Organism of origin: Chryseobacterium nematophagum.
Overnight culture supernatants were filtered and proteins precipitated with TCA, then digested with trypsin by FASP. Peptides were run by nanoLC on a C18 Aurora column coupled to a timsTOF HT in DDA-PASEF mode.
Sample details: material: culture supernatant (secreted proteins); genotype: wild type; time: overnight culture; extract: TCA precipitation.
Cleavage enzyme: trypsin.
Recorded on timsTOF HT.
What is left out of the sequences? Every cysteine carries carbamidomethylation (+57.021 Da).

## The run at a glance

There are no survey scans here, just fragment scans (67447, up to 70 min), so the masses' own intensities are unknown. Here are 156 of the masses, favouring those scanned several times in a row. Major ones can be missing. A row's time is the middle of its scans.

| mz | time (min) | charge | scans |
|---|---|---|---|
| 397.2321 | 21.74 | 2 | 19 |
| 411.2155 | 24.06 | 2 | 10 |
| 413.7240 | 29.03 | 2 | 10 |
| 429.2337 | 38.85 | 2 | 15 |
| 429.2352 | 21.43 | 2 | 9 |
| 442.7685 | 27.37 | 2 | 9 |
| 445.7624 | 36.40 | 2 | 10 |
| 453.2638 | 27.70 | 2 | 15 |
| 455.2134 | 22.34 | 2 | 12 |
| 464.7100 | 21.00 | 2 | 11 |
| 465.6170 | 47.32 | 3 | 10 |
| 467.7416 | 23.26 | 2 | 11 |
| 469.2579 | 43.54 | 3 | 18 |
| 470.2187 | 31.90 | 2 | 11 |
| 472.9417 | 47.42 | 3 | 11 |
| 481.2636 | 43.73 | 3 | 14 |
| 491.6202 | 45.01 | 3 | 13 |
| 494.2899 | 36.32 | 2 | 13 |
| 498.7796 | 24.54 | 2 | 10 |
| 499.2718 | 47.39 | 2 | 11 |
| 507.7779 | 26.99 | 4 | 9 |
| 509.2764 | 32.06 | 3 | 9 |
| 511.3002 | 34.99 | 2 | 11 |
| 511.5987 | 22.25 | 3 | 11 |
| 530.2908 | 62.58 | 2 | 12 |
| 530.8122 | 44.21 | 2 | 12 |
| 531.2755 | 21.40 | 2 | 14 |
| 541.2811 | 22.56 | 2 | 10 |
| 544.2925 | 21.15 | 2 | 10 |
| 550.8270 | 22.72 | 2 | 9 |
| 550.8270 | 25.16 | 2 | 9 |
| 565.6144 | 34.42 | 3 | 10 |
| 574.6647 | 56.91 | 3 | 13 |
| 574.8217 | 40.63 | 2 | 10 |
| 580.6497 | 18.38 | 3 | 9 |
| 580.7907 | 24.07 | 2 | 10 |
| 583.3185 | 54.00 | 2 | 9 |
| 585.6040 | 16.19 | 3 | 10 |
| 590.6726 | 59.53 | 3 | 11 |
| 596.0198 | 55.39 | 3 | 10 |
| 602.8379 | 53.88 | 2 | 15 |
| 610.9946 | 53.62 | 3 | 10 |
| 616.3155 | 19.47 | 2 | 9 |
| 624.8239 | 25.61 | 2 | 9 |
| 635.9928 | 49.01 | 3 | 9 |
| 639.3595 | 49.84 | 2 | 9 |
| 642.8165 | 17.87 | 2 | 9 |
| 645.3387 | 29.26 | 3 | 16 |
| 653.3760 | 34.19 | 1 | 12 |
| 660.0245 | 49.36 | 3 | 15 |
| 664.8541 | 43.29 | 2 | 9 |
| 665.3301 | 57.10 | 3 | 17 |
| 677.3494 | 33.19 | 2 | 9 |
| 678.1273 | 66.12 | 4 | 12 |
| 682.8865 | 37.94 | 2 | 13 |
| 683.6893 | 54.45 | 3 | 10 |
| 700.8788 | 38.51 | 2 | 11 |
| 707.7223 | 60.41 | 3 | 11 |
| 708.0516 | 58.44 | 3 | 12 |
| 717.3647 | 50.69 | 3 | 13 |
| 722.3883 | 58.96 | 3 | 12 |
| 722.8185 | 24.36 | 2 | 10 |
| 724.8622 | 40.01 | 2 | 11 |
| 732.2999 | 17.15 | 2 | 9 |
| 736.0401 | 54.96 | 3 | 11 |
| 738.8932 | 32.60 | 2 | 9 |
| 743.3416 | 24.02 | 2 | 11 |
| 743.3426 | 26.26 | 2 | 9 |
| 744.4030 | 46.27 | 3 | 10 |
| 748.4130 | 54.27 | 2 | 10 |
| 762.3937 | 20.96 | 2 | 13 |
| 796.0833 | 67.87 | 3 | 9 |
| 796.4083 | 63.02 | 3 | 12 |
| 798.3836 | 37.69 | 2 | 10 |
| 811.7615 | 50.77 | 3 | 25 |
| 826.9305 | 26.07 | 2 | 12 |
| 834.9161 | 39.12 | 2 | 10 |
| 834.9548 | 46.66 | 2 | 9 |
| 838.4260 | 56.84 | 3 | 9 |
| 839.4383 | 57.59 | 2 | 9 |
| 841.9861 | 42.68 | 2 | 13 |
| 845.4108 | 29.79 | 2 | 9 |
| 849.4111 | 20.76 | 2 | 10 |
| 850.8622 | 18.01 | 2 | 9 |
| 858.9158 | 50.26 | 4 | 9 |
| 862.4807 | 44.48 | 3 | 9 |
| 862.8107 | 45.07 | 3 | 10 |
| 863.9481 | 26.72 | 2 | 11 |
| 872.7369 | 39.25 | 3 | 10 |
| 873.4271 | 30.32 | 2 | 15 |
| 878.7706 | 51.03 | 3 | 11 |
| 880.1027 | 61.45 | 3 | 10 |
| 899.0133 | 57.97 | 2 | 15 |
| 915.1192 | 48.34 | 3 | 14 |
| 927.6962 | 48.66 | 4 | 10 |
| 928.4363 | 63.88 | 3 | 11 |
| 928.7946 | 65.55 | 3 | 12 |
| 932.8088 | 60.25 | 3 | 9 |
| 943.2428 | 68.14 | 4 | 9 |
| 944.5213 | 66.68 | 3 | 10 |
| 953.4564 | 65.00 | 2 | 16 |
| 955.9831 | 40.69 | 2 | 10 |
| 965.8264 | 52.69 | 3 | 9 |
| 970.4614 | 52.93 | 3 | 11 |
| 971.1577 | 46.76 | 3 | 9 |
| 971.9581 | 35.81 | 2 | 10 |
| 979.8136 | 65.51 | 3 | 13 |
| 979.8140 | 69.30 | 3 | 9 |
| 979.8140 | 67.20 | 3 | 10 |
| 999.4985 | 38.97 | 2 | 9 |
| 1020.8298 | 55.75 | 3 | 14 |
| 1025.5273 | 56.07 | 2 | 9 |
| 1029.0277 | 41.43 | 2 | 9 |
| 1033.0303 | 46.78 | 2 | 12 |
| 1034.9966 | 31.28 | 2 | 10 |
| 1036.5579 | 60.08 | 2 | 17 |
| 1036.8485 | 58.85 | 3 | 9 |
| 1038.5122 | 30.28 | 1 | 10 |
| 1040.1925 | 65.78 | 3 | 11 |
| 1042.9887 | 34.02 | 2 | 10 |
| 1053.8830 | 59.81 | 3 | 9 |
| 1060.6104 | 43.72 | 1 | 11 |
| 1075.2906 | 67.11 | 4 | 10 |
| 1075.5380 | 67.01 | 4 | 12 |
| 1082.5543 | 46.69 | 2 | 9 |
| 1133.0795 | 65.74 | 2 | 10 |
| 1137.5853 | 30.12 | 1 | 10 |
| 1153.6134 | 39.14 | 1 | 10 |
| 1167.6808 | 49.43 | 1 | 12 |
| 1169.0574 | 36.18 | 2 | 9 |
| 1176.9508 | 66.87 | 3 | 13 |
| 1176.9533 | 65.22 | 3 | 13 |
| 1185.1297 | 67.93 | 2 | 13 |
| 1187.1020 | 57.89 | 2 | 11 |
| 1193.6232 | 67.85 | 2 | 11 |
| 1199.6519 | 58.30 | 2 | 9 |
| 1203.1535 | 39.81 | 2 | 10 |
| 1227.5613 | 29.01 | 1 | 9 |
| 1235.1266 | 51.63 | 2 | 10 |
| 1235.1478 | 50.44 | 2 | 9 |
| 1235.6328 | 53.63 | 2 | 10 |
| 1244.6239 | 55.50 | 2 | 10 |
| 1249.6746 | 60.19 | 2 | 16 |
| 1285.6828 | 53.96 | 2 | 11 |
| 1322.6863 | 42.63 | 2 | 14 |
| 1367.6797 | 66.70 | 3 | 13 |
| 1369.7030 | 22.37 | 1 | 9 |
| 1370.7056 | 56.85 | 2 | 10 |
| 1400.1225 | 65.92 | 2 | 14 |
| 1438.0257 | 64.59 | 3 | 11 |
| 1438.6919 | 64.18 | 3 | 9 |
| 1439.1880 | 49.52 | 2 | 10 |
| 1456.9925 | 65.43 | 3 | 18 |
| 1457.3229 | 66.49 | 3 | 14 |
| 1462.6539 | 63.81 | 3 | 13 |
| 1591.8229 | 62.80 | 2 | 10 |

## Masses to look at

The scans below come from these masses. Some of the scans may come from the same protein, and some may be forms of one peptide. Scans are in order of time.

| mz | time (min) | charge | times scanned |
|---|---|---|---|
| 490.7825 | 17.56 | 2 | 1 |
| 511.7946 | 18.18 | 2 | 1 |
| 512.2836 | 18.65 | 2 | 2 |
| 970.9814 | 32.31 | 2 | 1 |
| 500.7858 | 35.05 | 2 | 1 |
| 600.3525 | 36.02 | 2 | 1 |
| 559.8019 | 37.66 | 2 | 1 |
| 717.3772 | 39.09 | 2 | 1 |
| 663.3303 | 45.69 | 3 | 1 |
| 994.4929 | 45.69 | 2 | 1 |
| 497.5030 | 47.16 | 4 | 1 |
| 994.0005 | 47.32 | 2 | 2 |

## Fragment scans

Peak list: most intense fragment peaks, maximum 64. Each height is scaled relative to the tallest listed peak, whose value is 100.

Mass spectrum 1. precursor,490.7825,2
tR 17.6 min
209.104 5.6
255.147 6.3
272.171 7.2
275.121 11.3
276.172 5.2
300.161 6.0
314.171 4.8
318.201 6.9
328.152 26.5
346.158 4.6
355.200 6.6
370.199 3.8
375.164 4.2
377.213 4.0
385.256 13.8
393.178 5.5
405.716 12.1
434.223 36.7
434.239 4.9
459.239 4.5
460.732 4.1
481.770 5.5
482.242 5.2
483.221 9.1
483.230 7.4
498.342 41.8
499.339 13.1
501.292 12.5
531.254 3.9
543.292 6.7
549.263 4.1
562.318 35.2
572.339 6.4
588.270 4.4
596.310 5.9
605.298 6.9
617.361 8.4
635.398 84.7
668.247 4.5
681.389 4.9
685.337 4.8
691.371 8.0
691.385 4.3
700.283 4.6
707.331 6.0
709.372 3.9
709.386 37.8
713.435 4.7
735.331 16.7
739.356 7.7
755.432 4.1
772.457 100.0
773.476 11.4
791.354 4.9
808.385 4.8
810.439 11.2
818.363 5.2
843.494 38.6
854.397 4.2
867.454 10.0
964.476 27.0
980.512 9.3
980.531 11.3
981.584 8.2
Putative IDs:
1. HAHHIIPR | 0.99
Ion assignments: 209.104: b2; 255.147: y2-NH3; 272.171: y2; 318.201: y5 2+; 328.152: b3-H2O; 346.158: b3; 355.200: b6 2+; 385.256: y3; 481.770: precursor-H2O 2+; 483.221: b4; 498.342: y4; 501.292: int HHII; 596.310: b5; 635.398: y5; 681.389: a6; 691.385: b6-H2O; 709.386: b6; 755.432: y6-NH3; 772.457: y6; 843.494: y7
Further peaks fit a co-eluting peptide: NGTFKGETK [z=2] - 434.223: y4; 562.318: y5; 810.439: y7; 867.454: y8

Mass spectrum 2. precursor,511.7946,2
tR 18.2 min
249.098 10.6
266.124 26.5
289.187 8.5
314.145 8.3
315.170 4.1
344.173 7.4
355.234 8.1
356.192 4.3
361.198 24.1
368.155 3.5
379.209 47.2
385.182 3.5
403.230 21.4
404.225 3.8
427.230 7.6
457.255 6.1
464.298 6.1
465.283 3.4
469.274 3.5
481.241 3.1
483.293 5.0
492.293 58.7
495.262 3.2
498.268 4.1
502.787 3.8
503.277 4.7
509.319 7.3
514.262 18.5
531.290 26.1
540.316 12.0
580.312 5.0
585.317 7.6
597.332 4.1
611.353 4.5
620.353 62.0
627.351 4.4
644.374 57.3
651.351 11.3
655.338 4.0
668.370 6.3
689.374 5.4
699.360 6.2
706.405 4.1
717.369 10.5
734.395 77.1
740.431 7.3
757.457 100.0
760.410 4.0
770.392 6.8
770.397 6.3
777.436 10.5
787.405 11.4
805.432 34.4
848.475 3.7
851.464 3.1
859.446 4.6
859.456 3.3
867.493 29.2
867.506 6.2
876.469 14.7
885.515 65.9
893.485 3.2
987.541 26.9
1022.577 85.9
Putative IDs:
1. HQIIQNAAK | 0.99
Ion assignments: 249.098: b2-NH3; 266.124: b2; 289.187: y3; 314.145: int QNA; 355.234: int QII; 356.192: int IQN; 361.198: b3-H2O; 379.209: b3; 385.182: int QNAA; 403.230: y4; 427.230: int IQNA; 464.298: a4; 469.274: int IIQN; 483.293: int QIIQ; 492.293: b4; 502.787: precursor-H2O 2+; 503.277: precursor-NH3 2+; 514.262: y5-NH3; 531.290: y5; 620.353: b5; 627.351: y6-NH3; 644.374: y6; 717.369: b6-NH3; 734.395: b6; 740.431: y7-NH3; 757.457: y7; 777.436: a7; 805.432: b7; 848.475: a8; 859.446: b8-NH3; 876.469: b8; 885.515: y8; 1022.577: precursor

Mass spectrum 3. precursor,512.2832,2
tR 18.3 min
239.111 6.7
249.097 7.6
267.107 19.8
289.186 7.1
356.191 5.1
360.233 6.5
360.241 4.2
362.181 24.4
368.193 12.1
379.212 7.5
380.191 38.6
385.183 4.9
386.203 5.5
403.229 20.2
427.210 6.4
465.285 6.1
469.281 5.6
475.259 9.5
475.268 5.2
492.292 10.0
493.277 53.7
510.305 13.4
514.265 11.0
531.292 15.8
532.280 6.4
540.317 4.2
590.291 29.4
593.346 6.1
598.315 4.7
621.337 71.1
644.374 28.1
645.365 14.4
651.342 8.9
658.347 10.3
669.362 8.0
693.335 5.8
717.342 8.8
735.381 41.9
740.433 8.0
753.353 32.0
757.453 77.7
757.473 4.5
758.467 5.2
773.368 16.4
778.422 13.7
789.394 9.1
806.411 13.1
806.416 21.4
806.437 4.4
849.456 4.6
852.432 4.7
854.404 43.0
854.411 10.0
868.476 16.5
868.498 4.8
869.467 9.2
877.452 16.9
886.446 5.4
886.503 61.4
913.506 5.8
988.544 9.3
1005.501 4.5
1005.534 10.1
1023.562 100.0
Compared with scan 2, the neutral mass is about 0.98 Da heavier. Recurring here: that scan's y3, y4, y5, y6 and y7. Moved by the same mass: that scan's b2 to 267.107, b3 to 380.191, b4 to 493.277, b5 to 621.337, b6 to 735.381.
Putative IDs:
1. HQ(deam)IIQNAAK | 0.99
Ion assignments: 239.111: a2; 249.097: b2-H2O; 267.107: b2; 289.186: y3; 356.191: int IQN; 362.181: b3-H2O; 368.193: b6 2+; 380.191: b3; 385.183: int QNAA; 386.203: y4-NH3; 403.229: y4; 465.285: a4; 469.281: int IIQN; 475.268: b4-H2O; 493.277: b4; 514.265: y5-NH3; 531.292: y5; 621.337: b5; 644.374: y6; 735.381: b6; 740.433: y7-NH3; 757.453: y7; 778.422: a7; 789.394: b7-NH3; 806.416: b7; 849.456: a8; 869.467: y8-NH3; 877.452: b8; 886.503: y8; 1023.562: precursor

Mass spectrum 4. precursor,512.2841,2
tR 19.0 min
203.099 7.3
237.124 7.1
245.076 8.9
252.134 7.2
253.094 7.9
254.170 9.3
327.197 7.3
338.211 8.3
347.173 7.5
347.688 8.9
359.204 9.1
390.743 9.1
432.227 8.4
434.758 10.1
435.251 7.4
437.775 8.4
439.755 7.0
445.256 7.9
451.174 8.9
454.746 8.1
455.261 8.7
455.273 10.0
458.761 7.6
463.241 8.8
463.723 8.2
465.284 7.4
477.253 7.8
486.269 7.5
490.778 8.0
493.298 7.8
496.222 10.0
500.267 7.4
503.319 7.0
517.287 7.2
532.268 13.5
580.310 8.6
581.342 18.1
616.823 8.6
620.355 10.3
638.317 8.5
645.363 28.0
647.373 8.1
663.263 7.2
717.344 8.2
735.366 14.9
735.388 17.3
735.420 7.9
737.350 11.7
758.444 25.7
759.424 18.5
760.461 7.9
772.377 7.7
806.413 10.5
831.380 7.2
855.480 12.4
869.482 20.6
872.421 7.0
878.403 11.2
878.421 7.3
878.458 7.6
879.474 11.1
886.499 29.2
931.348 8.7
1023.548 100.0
Same precursor as scan 3. A modification may sit on another residue here, which would move the fragments between the two sites. Shared peaks include that scan's b6, b7 and y8.
Putative IDs:
1. HQIIQN(deam)AAK | 0.85
2. HQIIQ(deam)NAAK | 0.10
The site of the modification is ambiguous.
Ion assignments (top candidate): 532.268: y5; 620.355: b5; 645.363: y6; 735.388: b6; 758.444: y7; 806.413: b7; 869.482: y8-NH3; 886.499: y8

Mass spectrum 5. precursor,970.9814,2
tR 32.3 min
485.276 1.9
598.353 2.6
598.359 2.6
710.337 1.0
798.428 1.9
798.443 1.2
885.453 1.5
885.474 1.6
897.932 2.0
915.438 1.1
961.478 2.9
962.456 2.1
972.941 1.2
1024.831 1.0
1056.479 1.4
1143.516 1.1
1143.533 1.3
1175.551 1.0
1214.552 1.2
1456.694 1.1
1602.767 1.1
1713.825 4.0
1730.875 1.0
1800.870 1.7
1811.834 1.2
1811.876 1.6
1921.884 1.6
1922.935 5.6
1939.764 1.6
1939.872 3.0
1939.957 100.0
Putative IDs:
1. INKEIEASPYDEEYIK | 0.90
Ion assignments: 485.276: b4; 598.353: b5; 798.443: b7; 885.474: b8; 897.932: b15 2+; 962.456: precursor-NH3 2+; 1056.479: y8; 1143.516: y9; 1214.552: y10; 1456.694: y12; 1713.825: y14

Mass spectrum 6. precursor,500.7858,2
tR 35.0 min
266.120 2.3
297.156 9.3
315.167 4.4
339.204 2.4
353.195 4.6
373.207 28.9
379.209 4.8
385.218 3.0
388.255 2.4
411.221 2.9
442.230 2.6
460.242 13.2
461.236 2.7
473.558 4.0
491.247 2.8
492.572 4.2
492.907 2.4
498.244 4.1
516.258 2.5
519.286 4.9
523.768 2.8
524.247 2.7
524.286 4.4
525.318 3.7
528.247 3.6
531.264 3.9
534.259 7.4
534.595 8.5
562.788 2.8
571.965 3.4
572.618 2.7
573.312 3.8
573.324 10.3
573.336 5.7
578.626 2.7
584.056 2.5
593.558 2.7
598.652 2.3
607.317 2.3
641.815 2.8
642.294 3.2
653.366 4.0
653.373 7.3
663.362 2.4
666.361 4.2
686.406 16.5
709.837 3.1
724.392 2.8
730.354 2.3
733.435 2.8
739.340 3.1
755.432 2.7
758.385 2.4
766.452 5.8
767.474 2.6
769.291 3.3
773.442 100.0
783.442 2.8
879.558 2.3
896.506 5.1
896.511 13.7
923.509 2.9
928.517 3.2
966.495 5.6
Putative IDs:
1. NISLLSPEK | 0.99
Ion assignments: 297.156: b3-H2O; 315.167: b3; 373.207: y3; 411.221: b4-NH3; 442.230: y4-H2O; 460.242: y4; 573.324: y5; 686.406: y6; 755.432: y7-H2O; 773.442: y7

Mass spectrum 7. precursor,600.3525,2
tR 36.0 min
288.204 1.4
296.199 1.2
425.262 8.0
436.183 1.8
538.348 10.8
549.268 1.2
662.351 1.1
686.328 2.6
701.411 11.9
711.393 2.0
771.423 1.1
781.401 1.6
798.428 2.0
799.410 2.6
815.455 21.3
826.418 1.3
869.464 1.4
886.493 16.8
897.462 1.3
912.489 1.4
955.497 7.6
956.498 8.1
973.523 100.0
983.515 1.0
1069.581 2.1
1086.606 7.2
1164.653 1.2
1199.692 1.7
Putative IDs:
1. LISANYLHLR | 0.99
Ion assignments: 288.204: y2; 296.199: b3-H2O; 425.262: y3; 436.183: int SANY; 538.348: y4; 662.351: b6; 701.411: y5; 798.428: y6-NH3; 815.455: y6; 869.464: y7-NH3; 886.493: y7; 912.489: b8; 956.498: y8-NH3; 973.523: y8; 1069.581: y9-NH3; 1086.606: y9; 1199.692: precursor

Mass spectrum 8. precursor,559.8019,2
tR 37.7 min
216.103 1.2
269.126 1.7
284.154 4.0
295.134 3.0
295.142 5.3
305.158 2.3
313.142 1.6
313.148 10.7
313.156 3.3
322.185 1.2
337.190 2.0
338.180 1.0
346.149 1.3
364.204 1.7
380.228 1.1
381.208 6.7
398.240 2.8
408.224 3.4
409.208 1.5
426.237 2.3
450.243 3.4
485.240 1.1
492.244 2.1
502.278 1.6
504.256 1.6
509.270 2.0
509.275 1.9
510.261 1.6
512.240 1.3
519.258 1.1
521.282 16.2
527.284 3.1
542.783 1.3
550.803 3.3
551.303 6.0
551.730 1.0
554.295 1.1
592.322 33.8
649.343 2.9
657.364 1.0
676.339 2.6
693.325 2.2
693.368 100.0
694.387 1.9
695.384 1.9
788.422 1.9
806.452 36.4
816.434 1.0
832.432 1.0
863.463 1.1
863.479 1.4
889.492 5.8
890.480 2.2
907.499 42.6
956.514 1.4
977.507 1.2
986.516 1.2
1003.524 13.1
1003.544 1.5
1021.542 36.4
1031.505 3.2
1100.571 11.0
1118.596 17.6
Putative IDs:
1. PNTITAAQFR | 0.99
Ion assignments: 295.142: b3-H2O; 305.158: y2-NH3; 313.148: b3; 322.185: y2; 338.180: y6-H2O 2+; 398.240: a4; 408.224: b4-H2O; 409.208: b4-NH3; 426.237: b4; 450.243: y3; 502.278: y9-H2O 2+; 504.256: y4-NH3; 509.270: b5-H2O; 510.261: b5-NH3; 521.282: y4; 527.284: b5; 550.803: precursor-H2O 2+; 592.322: y5; 676.339: y6-NH3; 693.368: y6; 806.452: y7; 889.492: y8-H2O; 890.480: y8-NH3; 907.499: y8; 1003.524: y9-H2O; 1021.542: y9; 1118.596: precursor

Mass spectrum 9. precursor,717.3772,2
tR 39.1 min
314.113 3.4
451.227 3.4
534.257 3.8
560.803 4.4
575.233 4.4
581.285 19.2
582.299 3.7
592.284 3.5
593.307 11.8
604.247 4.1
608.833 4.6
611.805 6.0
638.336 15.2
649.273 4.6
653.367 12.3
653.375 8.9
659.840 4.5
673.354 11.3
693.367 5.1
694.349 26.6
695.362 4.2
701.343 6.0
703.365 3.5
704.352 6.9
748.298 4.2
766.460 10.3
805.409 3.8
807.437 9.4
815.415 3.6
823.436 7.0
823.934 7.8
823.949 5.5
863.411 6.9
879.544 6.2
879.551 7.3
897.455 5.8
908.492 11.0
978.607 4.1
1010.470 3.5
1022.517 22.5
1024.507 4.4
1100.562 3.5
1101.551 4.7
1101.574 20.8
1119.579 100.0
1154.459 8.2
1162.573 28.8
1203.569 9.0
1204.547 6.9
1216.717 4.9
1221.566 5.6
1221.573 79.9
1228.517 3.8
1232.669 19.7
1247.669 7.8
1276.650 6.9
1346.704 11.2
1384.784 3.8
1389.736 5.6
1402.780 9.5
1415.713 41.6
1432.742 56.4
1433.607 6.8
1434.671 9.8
Putative IDs:
1. SNLPNTITAAQ(deam)FR | 0.98
Ion assignments: 451.227: y3; 593.307: y5; 694.349: y6; 807.437: y7; 823.436: b8-H2O; 908.492: y8; 1022.517: y9; 1101.574: y10-H2O; 1119.579: y10; 1232.669: y11; 1346.704: y12

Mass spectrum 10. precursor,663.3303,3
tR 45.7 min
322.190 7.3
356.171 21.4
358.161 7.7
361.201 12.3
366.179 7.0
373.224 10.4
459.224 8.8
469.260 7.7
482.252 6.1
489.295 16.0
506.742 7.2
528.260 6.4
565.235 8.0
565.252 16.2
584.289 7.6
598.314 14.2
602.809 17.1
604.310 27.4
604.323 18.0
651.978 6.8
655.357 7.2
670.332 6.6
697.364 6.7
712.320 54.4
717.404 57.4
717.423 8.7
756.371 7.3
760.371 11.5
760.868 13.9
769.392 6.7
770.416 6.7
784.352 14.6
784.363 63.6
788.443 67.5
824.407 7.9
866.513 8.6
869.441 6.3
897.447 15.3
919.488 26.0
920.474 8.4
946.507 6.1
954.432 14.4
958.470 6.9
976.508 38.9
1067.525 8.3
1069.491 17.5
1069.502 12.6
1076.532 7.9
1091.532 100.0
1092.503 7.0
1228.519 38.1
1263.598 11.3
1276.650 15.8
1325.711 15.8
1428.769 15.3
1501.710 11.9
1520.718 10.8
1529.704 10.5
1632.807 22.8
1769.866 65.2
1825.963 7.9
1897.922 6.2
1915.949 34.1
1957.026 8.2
Putative IDs:
1. AFHIDEALN(deam)GMAIDKWR | 0.99
Ion assignments: 356.171: b3; 358.161: int IDE; 361.201: y2; 366.179: int HID; 469.260: b4; 489.295: y3; 506.742: b9 2+; 584.289: b5; 602.809: y10 2+; 604.323: y4; 717.404: y5; 756.371: a7; 760.371: y13 2+; 760.868: y13 2+ isotope; 784.363: b7; 788.443: y6; 897.447: b8; 919.488: y7; 976.508: y8; 1069.491: b10; 1091.532: y9; 1501.710: y13-H2O; 1632.807: y14; 1769.866: y15

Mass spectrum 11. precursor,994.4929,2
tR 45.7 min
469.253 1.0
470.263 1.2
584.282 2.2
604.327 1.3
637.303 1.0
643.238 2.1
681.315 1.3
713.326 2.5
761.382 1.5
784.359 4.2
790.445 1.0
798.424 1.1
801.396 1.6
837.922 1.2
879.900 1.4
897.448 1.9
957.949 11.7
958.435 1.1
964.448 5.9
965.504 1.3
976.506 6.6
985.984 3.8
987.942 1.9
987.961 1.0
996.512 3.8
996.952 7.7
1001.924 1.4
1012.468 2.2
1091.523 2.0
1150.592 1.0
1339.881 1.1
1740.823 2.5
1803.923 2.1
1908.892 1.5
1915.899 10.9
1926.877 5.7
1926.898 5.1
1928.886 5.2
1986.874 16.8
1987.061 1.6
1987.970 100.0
Same neutral mass as scan 10, in a different charge state and at about the same time. Shared peaks include that scan's b4, b5, b7, b8, y4, y8 and y9.
Putative IDs:
1. AFHIDEALN(deam)GMAIDKWR | 0.90
Ion assignments: 469.253: b4; 584.282: b5; 604.327: y4; 713.326: b6; 784.359: b7; 897.448: b8; 976.506: y8; 985.984: precursor-NH3 2+; 1012.468: b9; 1091.523: y9; 1987.970: precursor

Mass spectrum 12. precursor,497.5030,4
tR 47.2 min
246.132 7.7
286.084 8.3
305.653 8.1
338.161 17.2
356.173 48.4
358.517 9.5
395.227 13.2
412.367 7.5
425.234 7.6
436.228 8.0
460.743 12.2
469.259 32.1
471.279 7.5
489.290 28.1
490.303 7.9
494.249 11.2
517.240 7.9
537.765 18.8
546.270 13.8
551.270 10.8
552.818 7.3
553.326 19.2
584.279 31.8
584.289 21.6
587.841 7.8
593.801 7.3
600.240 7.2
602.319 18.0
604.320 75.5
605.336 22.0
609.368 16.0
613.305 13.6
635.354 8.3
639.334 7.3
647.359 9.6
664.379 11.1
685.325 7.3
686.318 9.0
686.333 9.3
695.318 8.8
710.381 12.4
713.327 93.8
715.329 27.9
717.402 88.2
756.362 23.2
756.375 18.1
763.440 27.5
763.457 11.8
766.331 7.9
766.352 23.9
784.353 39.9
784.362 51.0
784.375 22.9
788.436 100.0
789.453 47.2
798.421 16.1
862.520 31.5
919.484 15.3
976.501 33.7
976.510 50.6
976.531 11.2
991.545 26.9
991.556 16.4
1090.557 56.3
Compared with scan 10, the neutral mass is about 0.99 Da lighter. The peaks in common include that scan's b5, b7, y3, y4, y5, y6, y7 and y8. Moved by the same mass, divided by the ion's charge: that scan's y9 to 1090.557, y10 2+ to 602.319.
Putative IDs:
1. AFHIDEALNGMAIDKWR | 0.99
Ion assignments: 338.161: b3-H2O; 356.173: b3; 469.259: b4; 471.279: y3-H2O; 489.290: y3; 584.279: b5; 593.801: y10-NH3 2+; 602.319: y10 2+; 604.320: y4; 639.334: y16 3+; 685.325: a6; 695.318: b6-H2O; 713.327: b6; 717.402: y5; 756.362: a7; 766.352: b7-H2O; 784.362: b7; 788.436: y6; 919.484: y7; 976.501: y8; 1090.557: y9

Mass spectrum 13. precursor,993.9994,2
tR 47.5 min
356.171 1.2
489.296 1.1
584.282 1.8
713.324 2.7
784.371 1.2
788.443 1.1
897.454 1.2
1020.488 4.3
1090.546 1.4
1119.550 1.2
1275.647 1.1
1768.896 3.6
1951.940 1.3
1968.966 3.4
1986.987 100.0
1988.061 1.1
The same neutral mass as scan 12, in a different charge state and at about the same time. Recurring here: that scan's b3, b5, b6, b7, y3, y6 and y9.
Putative IDs:
1. AFHIDEALNGMAIDKWR | 0.90
Ion assignments: 356.171: b3; 489.296: y3; 584.282: b5; 713.324: b6; 784.371: b7; 788.443: y6; 897.454: b8; 1090.546: y9; 1768.896: y15; 1986.987: precursor

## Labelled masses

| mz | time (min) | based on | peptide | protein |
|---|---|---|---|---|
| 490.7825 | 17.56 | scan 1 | HAHHIIPR | Uncharacterized protein (A0A3M7LEV2) |
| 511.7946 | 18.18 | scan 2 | HQIIQNAAK | Uncharacterized protein (A0A3M7LEV2) |
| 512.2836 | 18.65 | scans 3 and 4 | HQ(deam)IIQNAAK | Uncharacterized protein (A0A3M7LEV2) |
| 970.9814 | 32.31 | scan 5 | INKEIEASPYDEEYIK | Uncharacterized protein (A0A3M7LEV2) |
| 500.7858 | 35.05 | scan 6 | NISLLSPEK | Uncharacterized protein (A0A3M7LEV2) |
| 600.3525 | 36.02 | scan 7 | LISANYLHLR | Uncharacterized protein (A0A3M7LEV2) |
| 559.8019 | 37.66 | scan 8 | PNTITAAQFR | Uncharacterized protein (A0A3M7LEV2) |
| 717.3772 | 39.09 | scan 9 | SNLPNTITAAQ(deam)FR | Uncharacterized protein (A0A3M7LEV2) |
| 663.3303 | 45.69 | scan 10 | AFHIDEALN(deam)GMAIDKWR | Uncharacterized protein (A0A3M7LEV2) |
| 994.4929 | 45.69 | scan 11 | AFHIDEALN(deam)GMAIDKWR | Uncharacterized protein (A0A3M7LEV2) |
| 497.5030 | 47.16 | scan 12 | AFHIDEALNGMAIDKWR | Uncharacterized protein (A0A3M7LEV2) |
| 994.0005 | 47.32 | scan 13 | AFHIDEALNGMAIDKWR | Uncharacterized protein (A0A3M7LEV2) |

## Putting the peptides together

- Scans 1, 2, 3, 4, 5, 6, 7, 8, 9, 10, 11, 12 and 13: 8 peptides of Uncharacterized protein (D1632_00145, A0A3M7LEV2). These scans cover residues 345-357, 371-379, 386-401, 448-457, 576-583, 588-596 and 600-616 of its 674 residues.